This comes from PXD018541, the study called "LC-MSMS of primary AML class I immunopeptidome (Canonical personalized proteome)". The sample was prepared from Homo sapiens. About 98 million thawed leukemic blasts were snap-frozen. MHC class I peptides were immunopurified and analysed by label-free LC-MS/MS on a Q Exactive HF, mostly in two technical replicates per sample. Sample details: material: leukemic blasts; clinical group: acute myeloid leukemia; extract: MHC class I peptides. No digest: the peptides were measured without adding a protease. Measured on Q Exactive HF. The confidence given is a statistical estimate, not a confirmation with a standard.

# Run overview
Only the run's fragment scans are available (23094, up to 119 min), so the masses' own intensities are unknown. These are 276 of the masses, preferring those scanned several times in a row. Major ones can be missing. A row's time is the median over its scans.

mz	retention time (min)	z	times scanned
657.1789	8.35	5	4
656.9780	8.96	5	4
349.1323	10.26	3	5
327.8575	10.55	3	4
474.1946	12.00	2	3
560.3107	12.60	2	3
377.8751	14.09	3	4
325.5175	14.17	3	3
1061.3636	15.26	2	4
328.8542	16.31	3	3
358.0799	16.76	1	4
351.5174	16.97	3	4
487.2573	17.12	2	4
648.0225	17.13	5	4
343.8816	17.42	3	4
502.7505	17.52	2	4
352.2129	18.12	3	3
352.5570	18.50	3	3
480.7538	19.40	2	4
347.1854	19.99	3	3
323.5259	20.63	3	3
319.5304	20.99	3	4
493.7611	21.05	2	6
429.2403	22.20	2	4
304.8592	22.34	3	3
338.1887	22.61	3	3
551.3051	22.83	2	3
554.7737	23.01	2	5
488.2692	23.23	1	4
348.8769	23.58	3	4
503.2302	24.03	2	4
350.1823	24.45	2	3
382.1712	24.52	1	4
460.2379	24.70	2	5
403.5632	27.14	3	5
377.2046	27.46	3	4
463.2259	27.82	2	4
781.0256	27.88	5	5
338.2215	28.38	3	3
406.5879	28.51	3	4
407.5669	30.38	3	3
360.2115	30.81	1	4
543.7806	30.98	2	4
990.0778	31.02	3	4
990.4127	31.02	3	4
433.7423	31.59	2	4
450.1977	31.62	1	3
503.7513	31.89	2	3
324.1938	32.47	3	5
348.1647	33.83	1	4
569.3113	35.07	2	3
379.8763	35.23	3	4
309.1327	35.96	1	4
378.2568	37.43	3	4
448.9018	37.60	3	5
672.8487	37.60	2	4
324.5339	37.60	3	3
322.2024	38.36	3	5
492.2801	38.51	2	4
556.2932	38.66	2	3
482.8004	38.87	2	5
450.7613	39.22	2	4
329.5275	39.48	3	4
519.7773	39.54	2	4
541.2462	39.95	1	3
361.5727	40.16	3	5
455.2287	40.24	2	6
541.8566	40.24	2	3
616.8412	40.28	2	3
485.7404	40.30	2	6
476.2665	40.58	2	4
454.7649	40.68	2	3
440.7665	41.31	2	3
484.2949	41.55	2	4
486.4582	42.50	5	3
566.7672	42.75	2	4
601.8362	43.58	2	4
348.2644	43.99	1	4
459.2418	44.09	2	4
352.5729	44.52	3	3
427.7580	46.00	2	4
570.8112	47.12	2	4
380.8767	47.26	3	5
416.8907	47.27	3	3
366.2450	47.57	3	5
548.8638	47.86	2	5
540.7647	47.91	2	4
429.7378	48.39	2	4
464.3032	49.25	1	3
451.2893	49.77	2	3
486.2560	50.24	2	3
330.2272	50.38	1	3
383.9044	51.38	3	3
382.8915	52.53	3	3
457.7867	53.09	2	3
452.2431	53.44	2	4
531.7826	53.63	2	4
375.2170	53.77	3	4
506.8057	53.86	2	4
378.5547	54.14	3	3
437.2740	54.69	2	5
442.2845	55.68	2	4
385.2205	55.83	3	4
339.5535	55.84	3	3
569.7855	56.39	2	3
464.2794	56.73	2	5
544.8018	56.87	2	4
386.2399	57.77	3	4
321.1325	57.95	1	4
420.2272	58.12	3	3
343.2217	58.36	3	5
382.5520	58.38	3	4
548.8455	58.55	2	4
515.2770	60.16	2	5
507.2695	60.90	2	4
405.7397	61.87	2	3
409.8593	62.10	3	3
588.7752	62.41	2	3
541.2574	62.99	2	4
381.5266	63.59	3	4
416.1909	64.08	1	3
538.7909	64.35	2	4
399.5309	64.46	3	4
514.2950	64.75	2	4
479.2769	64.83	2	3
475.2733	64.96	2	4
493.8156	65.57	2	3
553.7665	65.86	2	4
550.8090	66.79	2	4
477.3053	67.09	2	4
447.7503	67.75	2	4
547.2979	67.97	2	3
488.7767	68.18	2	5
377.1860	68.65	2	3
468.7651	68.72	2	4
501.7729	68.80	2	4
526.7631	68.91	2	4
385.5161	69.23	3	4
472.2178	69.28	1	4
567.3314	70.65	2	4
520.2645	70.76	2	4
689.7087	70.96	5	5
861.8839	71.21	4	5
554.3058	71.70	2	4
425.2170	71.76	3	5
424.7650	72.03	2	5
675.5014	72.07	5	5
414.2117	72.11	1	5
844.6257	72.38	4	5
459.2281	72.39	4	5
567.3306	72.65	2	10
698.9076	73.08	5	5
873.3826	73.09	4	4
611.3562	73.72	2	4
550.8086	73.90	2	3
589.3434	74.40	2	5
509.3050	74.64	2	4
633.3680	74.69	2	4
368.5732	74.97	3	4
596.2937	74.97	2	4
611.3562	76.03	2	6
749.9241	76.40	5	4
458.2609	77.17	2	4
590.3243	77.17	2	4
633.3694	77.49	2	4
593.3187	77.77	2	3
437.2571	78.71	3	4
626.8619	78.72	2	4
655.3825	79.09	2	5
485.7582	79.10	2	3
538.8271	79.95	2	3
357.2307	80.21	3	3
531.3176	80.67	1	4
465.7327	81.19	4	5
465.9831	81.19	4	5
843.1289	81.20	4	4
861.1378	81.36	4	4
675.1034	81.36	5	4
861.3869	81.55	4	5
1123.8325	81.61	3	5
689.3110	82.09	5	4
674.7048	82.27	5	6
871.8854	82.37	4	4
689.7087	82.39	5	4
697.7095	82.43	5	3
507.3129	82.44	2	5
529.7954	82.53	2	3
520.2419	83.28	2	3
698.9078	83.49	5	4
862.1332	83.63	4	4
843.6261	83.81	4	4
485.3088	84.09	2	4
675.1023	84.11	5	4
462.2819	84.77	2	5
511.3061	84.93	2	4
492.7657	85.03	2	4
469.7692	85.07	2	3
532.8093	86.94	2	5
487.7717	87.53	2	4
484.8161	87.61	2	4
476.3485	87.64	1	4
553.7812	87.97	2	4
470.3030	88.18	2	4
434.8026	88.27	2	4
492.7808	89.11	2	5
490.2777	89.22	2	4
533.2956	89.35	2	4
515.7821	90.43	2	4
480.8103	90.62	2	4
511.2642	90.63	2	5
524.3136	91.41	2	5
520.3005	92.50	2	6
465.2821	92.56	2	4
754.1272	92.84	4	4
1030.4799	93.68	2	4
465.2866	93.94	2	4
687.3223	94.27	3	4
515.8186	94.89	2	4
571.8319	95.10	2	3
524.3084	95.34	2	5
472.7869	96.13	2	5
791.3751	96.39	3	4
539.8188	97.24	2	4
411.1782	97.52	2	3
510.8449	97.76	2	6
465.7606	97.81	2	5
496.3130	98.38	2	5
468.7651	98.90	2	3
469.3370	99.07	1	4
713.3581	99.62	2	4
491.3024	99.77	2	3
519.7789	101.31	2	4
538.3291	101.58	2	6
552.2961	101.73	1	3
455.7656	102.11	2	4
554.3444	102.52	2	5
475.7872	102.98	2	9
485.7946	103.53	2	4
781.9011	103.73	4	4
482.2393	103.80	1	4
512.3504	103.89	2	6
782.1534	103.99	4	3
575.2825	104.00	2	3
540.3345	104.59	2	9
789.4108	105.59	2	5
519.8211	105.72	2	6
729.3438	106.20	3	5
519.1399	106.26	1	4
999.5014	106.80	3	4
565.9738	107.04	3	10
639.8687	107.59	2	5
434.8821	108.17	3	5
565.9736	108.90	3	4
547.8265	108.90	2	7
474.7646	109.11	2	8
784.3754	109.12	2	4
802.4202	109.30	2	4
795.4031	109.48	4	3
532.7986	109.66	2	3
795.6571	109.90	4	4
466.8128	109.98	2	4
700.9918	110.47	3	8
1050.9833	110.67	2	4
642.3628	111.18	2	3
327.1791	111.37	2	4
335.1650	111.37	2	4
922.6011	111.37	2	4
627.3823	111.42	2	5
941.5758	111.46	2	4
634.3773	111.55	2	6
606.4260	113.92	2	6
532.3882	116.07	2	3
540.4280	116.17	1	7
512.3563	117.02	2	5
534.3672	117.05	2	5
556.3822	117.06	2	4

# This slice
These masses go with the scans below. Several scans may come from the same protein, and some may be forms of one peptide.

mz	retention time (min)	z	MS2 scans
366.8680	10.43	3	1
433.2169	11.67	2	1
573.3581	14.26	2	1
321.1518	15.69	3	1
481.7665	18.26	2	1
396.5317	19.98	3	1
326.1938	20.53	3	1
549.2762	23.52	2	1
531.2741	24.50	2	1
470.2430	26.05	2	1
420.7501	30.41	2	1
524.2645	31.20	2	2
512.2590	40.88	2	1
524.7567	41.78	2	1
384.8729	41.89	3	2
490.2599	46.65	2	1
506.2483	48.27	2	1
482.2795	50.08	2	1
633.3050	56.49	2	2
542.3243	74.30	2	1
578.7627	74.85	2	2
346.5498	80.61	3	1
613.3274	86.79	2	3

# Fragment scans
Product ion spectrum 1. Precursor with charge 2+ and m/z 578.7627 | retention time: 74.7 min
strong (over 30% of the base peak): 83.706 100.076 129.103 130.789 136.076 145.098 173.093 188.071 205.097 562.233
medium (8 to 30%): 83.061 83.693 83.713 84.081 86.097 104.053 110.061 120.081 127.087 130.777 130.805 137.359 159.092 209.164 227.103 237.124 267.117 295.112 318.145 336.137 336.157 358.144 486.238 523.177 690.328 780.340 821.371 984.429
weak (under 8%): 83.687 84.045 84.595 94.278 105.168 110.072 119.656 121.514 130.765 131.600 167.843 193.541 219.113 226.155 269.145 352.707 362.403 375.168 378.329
Peak labels: y1 = 205.097 | y2 = 336.137 | y4 = 562.233 | y5 = 690.328 | y7 = 984.429 | b2 = 173.093 | b3 = 336.157 | b3-H2O = 318.145 | a2 = 145.098 | PEM internal = 358.144 | MKPE internal = 486.238 | imm(E-H2O) = 84.045 | imm(K-NH3) = 84.081 | imm(M) = 104.053 | imm(Y) = 136.076 | imm(W) = 159.092
Match: ATYMKPEMW, probability 99%

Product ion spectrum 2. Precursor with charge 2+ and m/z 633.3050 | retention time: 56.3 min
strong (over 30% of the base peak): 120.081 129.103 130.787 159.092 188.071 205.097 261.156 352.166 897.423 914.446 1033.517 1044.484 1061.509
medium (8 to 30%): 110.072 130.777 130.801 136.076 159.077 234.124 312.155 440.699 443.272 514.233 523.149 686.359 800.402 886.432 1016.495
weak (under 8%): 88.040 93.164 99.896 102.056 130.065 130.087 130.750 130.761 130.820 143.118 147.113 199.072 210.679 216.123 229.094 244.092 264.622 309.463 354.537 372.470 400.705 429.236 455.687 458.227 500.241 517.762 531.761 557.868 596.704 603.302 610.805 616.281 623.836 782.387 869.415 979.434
Peak labels: y1 = 205.097 | y2 = 352.166 | y7 = 979.434 | b2 = 159.077 | b4 = 443.272 | b6 = 686.359 | b7 = 800.402 | b7(2+) = 400.705 | b8 = 914.446 | b9 = 1061.509 | b7-H2O = 782.387 | b8-NH3 = 897.423 | b9-NH3 = 1044.484 | a9 = 1033.517 | NN internal = 229.094 | NE internal = 244.092 | imm(E) = 102.056 | imm(F) = 120.081 | imm(W) = 159.092
Match: SAKRNENNFW, probability 99%

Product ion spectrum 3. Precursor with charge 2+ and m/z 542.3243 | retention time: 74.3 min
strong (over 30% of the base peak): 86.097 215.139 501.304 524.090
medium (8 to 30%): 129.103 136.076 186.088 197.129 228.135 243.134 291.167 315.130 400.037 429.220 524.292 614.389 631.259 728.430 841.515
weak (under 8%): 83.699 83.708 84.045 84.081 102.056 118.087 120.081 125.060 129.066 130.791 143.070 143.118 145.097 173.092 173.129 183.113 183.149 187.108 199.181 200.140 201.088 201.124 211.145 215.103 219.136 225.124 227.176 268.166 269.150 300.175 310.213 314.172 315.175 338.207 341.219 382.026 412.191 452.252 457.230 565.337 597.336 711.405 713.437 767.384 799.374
Peak labels: y3 = 291.167 | y5 = 501.304 | y6 = 614.389 | y7 = 728.430 | y8 = 841.515 | b2 = 243.134 | y1-H2O = 129.103 | y7-NH3 = 711.405 | b2-H2O = 225.124 | b3-H2O = 338.207 | b4-H2O = 452.252 | b5-H2O = 565.337 | a1 = 102.056 | a2 = 215.139 | LP-CO internal = 183.149 | II-CO internal = 199.181 | IN-CO internal = 200.140 | LP internal = 211.145 | II internal = 227.176 | IN internal = 228.135 | PIG internal = 268.166 | IIN internal = 341.219 | imm(E-H2O) = 84.045 | imm(K-NH3) = 84.081 | imm(L/I) = 86.097
Match: EIINLPIGSK, probability 99%

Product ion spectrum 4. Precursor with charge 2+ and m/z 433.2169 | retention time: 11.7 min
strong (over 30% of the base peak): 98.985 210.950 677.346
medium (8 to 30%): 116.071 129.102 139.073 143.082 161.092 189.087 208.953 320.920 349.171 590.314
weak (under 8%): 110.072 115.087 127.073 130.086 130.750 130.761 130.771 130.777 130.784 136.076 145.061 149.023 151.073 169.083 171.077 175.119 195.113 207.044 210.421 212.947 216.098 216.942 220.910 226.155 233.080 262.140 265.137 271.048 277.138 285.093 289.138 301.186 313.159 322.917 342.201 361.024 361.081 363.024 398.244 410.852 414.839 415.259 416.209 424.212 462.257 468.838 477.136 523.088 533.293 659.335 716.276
Peak labels: y2 = 262.140 | y3 = 349.171 | y4 = 462.257 | y5 = 533.293 | y6 = 590.314 | y7 = 677.346 | b2 = 189.087 | y1-H2O = 129.102 | y1-NH3 = 130.086 | y7-H2O = 659.335 | b2-H2O = 171.077 | a2 = 161.092 | precursor-H2O(2+) = 424.212 | SGA internal = 216.098
Match: STSGAISDK, probability 99%

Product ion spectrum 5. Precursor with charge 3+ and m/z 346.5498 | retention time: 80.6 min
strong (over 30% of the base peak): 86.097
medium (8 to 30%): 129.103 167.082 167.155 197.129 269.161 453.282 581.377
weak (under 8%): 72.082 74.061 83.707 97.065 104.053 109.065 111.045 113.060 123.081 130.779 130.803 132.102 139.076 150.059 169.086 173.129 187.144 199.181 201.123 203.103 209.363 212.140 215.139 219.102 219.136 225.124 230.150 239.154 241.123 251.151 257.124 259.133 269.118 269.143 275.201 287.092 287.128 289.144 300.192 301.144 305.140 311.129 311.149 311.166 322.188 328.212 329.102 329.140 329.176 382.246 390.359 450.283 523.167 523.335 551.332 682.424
Peak labels: y1 = 132.102 | y2 = 269.161 | y3 = 382.246 | y4 = 453.282 | y5 = 581.377 | y6 = 682.424 | y2-H2O = 251.151 | b2-H2O = 225.124 | a2 = 215.139 | TK-H2O internal = 212.140 | TK internal = 230.150 | ALH internal = 322.188 | KALH internal = 450.283 | imm(T) = 74.061 | imm(L/I) = 86.097
Match: ELLTKALHL, probability 99%

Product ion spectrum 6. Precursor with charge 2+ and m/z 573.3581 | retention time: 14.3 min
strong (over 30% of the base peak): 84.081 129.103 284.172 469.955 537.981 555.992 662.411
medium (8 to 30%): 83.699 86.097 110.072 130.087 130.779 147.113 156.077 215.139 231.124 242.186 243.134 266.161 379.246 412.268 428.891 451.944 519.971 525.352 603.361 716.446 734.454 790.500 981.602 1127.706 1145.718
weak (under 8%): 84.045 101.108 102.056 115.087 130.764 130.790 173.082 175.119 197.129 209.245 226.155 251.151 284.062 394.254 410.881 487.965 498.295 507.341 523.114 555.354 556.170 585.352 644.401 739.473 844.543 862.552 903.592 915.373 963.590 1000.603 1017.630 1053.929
Peak labels: y1 = 147.113 | y2 = 284.172 | y3 = 412.268 | y4 = 525.352 | y5 = 662.411 | y6 = 790.500 | y7 = 903.592 | b2 = 243.134 | b6 = 734.454 | b7 = 862.552 | y1-H2O = 129.103 | y1-NH3 = 130.087 | y2-H2O = 266.161 | y3-H2O = 394.254 | y4-H2O = 507.341 | b5-H2O = 603.361 | b6-H2O = 716.446 | b7-H2O = 844.543 | b8-H2O = 981.602 | a1 = 102.056 | a2 = 215.139 | precursor = 1145.718 | LKH internal = 379.246 | imm(E-H2O) = 84.045 | imm(K-NH3) = 84.081 | imm(L/I) = 86.097 | imm(K) = 101.108 | imm(H) = 110.072
Match: ELLKHIKHK, probability 90%

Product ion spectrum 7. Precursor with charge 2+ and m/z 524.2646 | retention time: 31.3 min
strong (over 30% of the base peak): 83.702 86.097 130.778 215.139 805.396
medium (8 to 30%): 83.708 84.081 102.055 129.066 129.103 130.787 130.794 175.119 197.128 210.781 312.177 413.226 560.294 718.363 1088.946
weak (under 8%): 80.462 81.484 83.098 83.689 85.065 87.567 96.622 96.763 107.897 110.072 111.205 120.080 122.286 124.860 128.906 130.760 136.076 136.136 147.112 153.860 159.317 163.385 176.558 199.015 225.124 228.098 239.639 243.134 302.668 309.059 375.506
Peak labels: y1 = 175.119 | y2 = 312.177 | y3 = 413.226 | y4 = 560.294 | y6 = 718.363 | y7 = 805.396 | b2 = 243.134 | b2-H2O = 225.124 | a1 = 102.055 | a2 = 215.139 | imm(L/I) = 86.097 | imm(H) = 110.072 | imm(F) = 120.080
Match: EISGTFTHR, probability 99%

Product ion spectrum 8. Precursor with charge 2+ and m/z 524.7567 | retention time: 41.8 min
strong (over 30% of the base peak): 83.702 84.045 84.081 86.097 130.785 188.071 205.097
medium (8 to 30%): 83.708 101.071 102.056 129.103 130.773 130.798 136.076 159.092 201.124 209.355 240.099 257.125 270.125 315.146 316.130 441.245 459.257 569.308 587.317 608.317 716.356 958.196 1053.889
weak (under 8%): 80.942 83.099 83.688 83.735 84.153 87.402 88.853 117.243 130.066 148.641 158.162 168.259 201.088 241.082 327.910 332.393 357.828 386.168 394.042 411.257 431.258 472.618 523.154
Peak labels: y1 = 205.097 | b5 = 459.257 | b6 = 587.317 | b7 = 716.356 | y2-H2O = 315.146 | y2-NH3 = 316.130 | b5-H2O = 441.245 | b6-H2O = 569.308 | a5 = 431.258 | imm(E-H2O) = 84.045 | imm(K-NH3) = 84.081 | imm(Q) = 101.071 | imm(E) = 102.056 | imm(W) = 159.092
Match: KSGSVQEQW, probability 99%

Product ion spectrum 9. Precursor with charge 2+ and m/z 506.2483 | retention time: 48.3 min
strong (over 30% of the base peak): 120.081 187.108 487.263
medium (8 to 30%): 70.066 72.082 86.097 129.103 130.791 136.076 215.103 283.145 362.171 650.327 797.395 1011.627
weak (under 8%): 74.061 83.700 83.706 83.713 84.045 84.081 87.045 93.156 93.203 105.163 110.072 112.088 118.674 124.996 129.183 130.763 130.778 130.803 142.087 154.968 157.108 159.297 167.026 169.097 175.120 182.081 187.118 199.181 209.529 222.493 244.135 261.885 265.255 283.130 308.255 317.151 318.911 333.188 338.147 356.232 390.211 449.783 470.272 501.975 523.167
Peak labels: y1 = 175.120 | y3 = 333.188 | y4 = 390.211 | y5 = 487.263 | y5(2+) = 244.135 | y6 = 650.327 | y7 = 797.395 | b2 = 215.103 | b3 = 362.171 | y1-H2O = 157.108 | y6-NH3(2+) = 317.151 | a2 = 187.108 | imm(P) = 70.066 | imm(V) = 72.082 | imm(T) = 74.061 | imm(R-NH3) = 112.088 | imm(F) = 120.081 | imm(Y) = 136.076
Match: DVFYPGTGR, probability 99%

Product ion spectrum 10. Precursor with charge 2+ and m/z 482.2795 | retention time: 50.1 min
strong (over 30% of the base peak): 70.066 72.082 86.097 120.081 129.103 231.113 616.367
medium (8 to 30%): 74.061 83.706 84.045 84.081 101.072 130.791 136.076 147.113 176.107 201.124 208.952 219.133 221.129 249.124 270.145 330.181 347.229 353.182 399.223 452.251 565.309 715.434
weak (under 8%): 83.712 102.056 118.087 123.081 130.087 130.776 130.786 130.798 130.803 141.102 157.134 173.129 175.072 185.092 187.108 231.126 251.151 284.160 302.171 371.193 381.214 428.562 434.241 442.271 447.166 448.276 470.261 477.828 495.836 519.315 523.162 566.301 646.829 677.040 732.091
Peak labels: y1 = 147.113 | y3 = 347.229 | y4 = 448.276 | y5 = 519.315 | y6 = 616.367 | y7 = 715.434 | b2 = 249.124 | y1-H2O = 129.103 | y1-NH3 = 130.087 | b2-H2O = 231.113 | b3-H2O = 330.181 | a2 = 221.129 | TV-CO internal = 173.129 | TV internal = 201.124 | PAT internal = 270.145 | TTV-H2O internal = 284.160 | TTV internal = 302.171 | PATT internal = 371.193 | PATTV internal = 470.261 | imm(P) = 70.066 | imm(V) = 72.082 | imm(T) = 74.061 | imm(K-NH3) = 84.081 | imm(F) = 120.081
Match: FTVPATTVK, probability 99%

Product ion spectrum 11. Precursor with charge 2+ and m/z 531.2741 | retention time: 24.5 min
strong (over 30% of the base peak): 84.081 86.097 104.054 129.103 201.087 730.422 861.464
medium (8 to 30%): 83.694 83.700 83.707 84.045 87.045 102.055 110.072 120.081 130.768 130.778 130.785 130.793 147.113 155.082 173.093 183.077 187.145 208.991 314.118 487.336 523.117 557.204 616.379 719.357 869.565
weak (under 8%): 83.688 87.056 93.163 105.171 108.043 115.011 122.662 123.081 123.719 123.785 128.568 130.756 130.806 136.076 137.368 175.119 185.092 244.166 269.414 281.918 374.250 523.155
Peak labels: y1 = 147.113 | y3 = 374.250 | y4 = 487.336 | y5 = 616.379 | y6 = 730.422 | y7 = 861.464 | b2 = 201.087 | y1-H2O = 129.103 | b2-H2O = 183.077 | b3-H2O = 314.118 | b5-H2O = 557.204 | a1 = 102.055 | a2 = 173.093 | imm(E-H2O) = 84.045 | imm(K-NH3) = 84.081 | imm(L/I) = 86.097 | imm(N) = 87.056 | imm(M) = 104.054
Match: EAMNEIRAK, probability 99%

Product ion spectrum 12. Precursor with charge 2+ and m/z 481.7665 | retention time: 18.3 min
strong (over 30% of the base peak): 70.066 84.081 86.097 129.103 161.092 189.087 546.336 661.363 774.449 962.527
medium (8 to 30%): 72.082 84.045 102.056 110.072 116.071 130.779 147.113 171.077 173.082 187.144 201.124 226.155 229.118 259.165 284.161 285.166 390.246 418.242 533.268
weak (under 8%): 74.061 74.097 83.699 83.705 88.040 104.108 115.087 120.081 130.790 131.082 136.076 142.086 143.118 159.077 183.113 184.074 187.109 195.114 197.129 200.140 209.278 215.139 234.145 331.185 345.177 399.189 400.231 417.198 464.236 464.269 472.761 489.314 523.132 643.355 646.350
Peak labels: y1 = 147.113 | y3 = 390.246 | y4 = 489.314 | y5 = 546.336 | y6 = 661.363 | y6(2+) = 331.185 | y7 = 774.449 | b2 = 189.087 | b4 = 417.198 | y1-H2O = 129.103 | y6-H2O = 643.355 | b2-H2O = 171.077 | b3-H2O = 284.161 | b4-H2O = 399.189 | a2 = 161.092 | precursor-H2O(2+) = 472.761 | precursor = 962.527 | VS internal = 187.109 | TL-CO internal = 187.144 | TL-H2O internal = 197.129 | LD-CO internal = 201.124 | TL internal = 215.139 | LD internal = 229.118 | GVSR internal = 400.231 | imm(V) = 72.082 | imm(T) = 74.061 | imm(K-NH3) = 84.081 | imm(L/I) = 86.097 | imm(D) = 88.040
Match: STLDGVSRK, probability 99%

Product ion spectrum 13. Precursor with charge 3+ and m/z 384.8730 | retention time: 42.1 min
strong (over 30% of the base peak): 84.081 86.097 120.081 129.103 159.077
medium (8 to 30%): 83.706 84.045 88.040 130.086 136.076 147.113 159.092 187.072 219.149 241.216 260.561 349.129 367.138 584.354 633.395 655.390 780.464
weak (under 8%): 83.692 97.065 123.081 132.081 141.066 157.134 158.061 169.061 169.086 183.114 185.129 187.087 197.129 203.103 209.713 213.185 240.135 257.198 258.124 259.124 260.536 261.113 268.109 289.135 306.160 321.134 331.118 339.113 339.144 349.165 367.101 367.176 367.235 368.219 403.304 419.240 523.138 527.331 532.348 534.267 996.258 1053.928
Peak labels: y1 = 147.113 | y3 = 403.304 | y4 = 532.348 | y5 = 633.395 | y6 = 780.464 | b2 = 187.072 | y1-H2O = 129.103 | y1-NH3 = 130.086 | y2-H2O = 257.198 | b2-H2O = 169.061 | a1 = 88.040 | a2 = 159.077 | imm(E-H2O) = 84.045 | imm(K-NH3) = 84.081 | imm(F) = 120.081 | imm(W) = 159.092
Match: DAWFTEKKK, probability 99%

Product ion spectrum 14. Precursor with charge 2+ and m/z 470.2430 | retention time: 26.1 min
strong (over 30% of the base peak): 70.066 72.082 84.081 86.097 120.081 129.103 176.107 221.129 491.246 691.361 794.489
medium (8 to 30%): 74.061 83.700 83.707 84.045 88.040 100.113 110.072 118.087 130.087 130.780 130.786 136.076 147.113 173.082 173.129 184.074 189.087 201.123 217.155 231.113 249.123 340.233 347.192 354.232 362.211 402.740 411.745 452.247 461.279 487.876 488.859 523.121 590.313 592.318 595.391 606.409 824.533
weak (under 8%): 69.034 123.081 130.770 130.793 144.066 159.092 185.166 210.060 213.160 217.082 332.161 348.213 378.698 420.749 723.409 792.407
Peak labels: y1 = 147.113 | y3 = 347.192 | y5 = 491.246 | y6 = 590.313 | y7 = 691.361 | y8 = 792.407 | b2 = 249.123 | y1-H2O = 129.103 | y1-NH3 = 130.087 | b2-H2O = 231.113 | b3-H2O = 332.161 | a2 = 221.129 | imm(V) = 72.082 | imm(T) = 74.061 | imm(E-H2O) = 84.045 | imm(K-NH3) = 84.081 | imm(F) = 120.081
Match: FTTVGSAEK, probability 99%

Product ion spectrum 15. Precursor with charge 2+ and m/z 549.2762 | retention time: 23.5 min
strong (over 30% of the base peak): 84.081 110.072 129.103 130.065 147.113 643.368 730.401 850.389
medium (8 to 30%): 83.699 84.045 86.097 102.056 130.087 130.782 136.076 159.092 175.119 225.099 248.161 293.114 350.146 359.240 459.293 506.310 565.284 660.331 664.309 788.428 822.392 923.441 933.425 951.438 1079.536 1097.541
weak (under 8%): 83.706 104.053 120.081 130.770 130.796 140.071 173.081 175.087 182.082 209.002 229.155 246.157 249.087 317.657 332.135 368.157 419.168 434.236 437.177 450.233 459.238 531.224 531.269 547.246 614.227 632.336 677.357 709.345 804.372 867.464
Peak labels: y1 = 175.119 | y2 = 246.157 | y3 = 359.240 | y4 = 506.310 | y5 = 643.368 | y6 = 730.401 | y7 = 867.464 | y7(2+) = 434.236 | b3 = 368.157 | b8 = 923.441 | b3-H2O = 350.146 | b4-H2O = 437.177 | a1 = 102.056 | imm(E-H2O) = 84.045 | imm(L/I) = 86.097 | imm(H) = 110.072 | imm(F) = 120.081
Match: ETHSHFLAR, probability 99%

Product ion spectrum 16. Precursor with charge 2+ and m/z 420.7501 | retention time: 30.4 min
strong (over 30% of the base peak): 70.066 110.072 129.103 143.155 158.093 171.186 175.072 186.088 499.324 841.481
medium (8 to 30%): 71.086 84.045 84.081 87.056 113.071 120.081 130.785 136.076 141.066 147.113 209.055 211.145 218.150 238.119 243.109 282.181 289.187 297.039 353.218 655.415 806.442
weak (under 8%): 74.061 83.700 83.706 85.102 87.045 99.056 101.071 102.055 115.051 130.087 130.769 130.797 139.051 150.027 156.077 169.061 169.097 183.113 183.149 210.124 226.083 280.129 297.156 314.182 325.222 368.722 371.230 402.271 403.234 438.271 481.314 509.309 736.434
Peak labels: y1 = 147.113 | y2 = 218.150 | y3 = 289.187 | y4 = 402.271 | y5 = 499.324 | y7 = 655.415 | b2 = 186.088 | b3 = 243.109 | y1-H2O = 129.103 | y1-NH3 = 130.087 | b2-NH3 = 169.061 | b3-NH3 = 226.083 | a1 = 87.056 | a2 = 158.093 | PL-CO internal = 183.149 | PL internal = 211.145 | PLA internal = 282.181 | PLAA internal = 353.218 | imm(P) = 70.066 | imm(K-NH3) = 84.081
Match: NAGVPLAAK, probability 99%

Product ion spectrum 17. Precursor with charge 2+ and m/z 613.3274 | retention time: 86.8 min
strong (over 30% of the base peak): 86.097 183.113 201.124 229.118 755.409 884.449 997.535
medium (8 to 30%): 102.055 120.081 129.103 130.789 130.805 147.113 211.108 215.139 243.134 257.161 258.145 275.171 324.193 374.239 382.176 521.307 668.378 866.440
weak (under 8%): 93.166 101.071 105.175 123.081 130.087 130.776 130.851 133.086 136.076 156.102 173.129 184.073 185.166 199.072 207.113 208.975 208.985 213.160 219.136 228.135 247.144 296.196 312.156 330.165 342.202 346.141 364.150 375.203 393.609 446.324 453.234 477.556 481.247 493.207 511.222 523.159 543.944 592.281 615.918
Peak labels: y1 = 147.113 | y2 = 275.171 | y3 = 374.239 | y4 = 521.307 | y5 = 668.378 | y6 = 755.409 | y7 = 884.449 | y8 = 997.535 | b2 = 229.118 | b3 = 342.202 | y1-H2O = 129.103 | y1-NH3 = 130.087 | y2-H2O = 257.161 | y2-NH3 = 258.145 | y7-H2O = 866.440 | b2-H2O = 211.108 | b3-H2O = 324.193 | b4-H2O = 453.234 | a1 = 102.055 | a2 = 201.124 | VL-CO internal = 185.166 | VL internal = 213.160 | LE-CO internal = 215.139 | VQ internal = 228.135 | LE internal = 243.134 | FV internal = 247.144 | LES-H2O internal = 312.156 | LES internal = 330.165 | ESF-H2O internal = 346.141 | ESF internal = 364.150 | FVQ internal = 375.203 | SFF internal = 382.176 | SFFV internal = 481.247 | ESFF internal = 511.222 | imm(L/I) = 86.097 | imm(Q) = 101.071 | imm(F) = 120.081
Match: EVLESFFVQK, probability 99%

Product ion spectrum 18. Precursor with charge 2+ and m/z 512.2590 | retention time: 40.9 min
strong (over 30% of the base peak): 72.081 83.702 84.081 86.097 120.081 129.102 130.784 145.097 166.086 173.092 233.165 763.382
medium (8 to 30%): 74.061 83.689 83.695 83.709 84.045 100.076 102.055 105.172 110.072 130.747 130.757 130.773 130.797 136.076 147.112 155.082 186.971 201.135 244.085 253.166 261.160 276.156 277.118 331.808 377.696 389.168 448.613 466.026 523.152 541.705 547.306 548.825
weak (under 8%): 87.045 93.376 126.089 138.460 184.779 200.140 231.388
Peak labels: no assignments
Match: unknown

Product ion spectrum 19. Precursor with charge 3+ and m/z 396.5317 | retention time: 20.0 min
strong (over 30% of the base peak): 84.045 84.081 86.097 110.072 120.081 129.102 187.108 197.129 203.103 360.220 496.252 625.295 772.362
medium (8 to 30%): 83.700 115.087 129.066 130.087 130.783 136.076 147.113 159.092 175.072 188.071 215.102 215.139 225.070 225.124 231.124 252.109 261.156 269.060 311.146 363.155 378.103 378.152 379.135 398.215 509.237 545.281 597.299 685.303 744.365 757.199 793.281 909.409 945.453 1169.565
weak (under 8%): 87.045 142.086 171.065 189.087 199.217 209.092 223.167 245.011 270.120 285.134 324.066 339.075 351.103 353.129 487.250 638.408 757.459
Peak labels: y1 = 147.113 | y2 = 261.156 | y3 = 398.215 | y4 = 545.281 | y7 = 945.453 | y1-H2O = 129.102 | y1-NH3 = 130.087 | b2-H2O = 225.124 | b4-H2O = 496.252 | b5-H2O = 625.295 | b6-H2O = 772.362 | a2 = 215.139 | imm(E-H2O) = 84.045 | imm(K-NH3) = 84.081 | imm(L/I) = 86.097 | imm(H) = 110.072 | imm(F) = 120.081
Match: EIDREFHNK, probability 99%

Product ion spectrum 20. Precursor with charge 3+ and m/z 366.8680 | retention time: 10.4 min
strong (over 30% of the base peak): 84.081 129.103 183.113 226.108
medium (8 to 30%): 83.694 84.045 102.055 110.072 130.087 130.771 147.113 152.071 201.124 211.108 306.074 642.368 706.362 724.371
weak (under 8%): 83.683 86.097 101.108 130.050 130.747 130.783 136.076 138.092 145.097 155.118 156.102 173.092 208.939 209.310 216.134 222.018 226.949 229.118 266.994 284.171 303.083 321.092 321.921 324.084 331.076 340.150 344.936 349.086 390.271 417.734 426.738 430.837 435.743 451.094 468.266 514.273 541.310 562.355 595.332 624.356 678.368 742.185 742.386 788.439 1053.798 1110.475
Peak labels: y1 = 147.113 | y2 = 284.171 | y5 = 642.368 | y7(2+) = 435.743 | b2 = 229.118 | y1-H2O = 129.103 | y1-NH3 = 130.087 | y5-H2O = 624.356 | y7-H2O(2+) = 426.738 | b2-H2O = 211.108 | b3-H2O = 340.150 | a1 = 102.055 | a2 = 201.124 | imm(E-H2O) = 84.045 | imm(K-NH3) = 84.081 | imm(K) = 101.108 | imm(H) = 110.072
Match: EVEVTRTHK, probability 95%

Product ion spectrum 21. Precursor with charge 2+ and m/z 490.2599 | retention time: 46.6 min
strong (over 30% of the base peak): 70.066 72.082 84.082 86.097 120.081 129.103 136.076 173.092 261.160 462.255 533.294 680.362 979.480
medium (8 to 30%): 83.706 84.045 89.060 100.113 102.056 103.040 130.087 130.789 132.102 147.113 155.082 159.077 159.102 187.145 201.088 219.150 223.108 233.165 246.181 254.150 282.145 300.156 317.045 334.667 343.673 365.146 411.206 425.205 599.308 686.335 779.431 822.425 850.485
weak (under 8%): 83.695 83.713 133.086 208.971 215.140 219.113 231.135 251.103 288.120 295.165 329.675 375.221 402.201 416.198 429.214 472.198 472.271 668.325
Peak labels: y1 = 147.113 | y2 = 246.181 | y3 = 375.221 | y4 = 462.255 | y5 = 533.294 | y6 = 680.362 | y7 = 779.431 | b2 = 201.088 | b3 = 300.156 | y1-H2O = 129.103 | y1-NH3 = 130.087 | b3-H2O = 282.145 | b4-H2O = 429.214 | a1 = 102.056 | a2 = 173.092 | ASE internal = 288.120 | imm(V) = 72.082 | imm(E-H2O) = 84.045 | imm(K-NH3) = 84.082 | imm(F) = 120.081
Match: EAVFASEVK, probability 99%

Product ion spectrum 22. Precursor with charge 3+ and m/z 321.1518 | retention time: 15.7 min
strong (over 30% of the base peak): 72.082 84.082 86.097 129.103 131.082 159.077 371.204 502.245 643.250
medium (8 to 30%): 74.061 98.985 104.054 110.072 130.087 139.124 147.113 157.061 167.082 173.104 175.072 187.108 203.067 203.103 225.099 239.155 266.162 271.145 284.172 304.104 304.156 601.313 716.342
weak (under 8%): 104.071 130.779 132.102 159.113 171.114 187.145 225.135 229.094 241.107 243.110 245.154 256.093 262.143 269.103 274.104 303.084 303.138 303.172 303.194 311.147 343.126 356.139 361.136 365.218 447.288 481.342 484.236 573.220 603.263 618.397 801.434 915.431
Peak labels: y1 = 147.113 | y1(2+) = 74.061 | y2 = 284.172 | y3 = 371.204 | y4 = 502.245 | y5 = 601.313 | y6 = 716.342 | b2 = 159.077 | b4 = 361.136 | y1-H2O = 129.103 | y1-NH3 = 130.087 | y2-H2O = 266.162 | y4-H2O = 484.236 | y4-NH3(2+) = 243.110 | b4-H2O = 343.126 | a2 = 131.082 | SD-CO internal = 175.072 | SD internal = 203.067 | SH internal = 225.099 | ASD-H2O internal = 256.093 | ASD internal = 274.104 | MSH internal = 356.139 | imm(V) = 72.082 | imm(K-NH3) = 84.082 | imm(M) = 104.054 | imm(H) = 110.072
Match: SASDVMSHK, probability 99%

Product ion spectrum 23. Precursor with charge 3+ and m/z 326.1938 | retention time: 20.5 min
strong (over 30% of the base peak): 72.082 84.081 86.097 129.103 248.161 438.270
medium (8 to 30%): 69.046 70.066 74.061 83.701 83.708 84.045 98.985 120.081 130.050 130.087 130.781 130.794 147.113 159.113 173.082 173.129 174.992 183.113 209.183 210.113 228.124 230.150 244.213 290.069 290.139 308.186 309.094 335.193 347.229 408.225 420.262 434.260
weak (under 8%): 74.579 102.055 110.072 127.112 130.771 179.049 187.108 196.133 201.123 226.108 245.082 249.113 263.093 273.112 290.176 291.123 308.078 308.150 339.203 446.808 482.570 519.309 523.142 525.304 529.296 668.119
Peak labels: y1 = 147.113 | y1(2+) = 74.061 | y2 = 248.161 | y3 = 335.193 | y5 = 519.309 | y8(2+) = 438.270 | b2 = 201.123 | b5 = 529.296 | y1-H2O = 129.103 | y1-NH3 = 130.087 | y2-H2O = 230.150 | b2-H2O = 183.113 | a2 = 173.129 | imm(V) = 72.082 | imm(E-H2O) = 84.045 | imm(K-NH3) = 84.081 | imm(L/I) = 86.097 | imm(E) = 102.055
Match: TVKEALSTK, probability 99%

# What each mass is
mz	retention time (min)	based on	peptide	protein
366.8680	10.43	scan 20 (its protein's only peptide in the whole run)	EVEVTRTHK	GSDMD (rests on one peptide)
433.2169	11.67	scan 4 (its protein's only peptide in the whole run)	STSGAISDK	PMS2 (rests on one peptide)
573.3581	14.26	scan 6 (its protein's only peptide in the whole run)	ELLKHIKHK	SKIC3 (rests on one peptide)
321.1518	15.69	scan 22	SASDVMSHK	RAB11FIP1
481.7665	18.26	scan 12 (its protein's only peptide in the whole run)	STLDGVSRK	SLC4A1AP (rests on one peptide)
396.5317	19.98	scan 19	EIDREFHNK	LSM14A
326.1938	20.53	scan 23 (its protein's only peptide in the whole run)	TVKEALSTK	KIF13A (rests on one peptide)
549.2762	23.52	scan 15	ETHSHFLAR	ARHGEF18
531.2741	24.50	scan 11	EAMNEIRAK	SPAG7
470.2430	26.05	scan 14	FTTVGSAEK	FASN
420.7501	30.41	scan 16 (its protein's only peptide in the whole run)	NAGVPLAAK	NAIF1 (rests on one peptide)
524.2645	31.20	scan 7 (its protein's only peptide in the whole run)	EISGTFTHR	AP2B1 (rests on one peptide)
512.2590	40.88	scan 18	not assigned	-
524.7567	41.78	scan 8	KSGSVQEQW	TEX10
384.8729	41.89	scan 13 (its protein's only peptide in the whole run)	DAWFTEKKK	ZHX1 (rests on one peptide)
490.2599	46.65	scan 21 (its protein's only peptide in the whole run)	EAVFASEVK	FBL (rests on one peptide)
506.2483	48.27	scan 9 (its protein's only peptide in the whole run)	DVFYPGTGR	NFIX (rests on one peptide)
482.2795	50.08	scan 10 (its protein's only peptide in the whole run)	FTVPATTVK	GON4L (or a close relative) (rests on one peptide)
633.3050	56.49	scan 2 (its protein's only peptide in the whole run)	SAKRNENNFW	PNRC1 (rests on one peptide)
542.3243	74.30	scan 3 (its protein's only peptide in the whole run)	EIINLPIGSK	MAP7 (rests on one peptide)
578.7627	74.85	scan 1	ATYMKPEMW	EIF3CL (or a close relative)
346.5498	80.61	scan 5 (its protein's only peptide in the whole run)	ELLTKALHL	PIAS1 (rests on one peptide)
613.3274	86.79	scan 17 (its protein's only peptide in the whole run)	EVLESFFVQK	BPTF (rests on one peptide)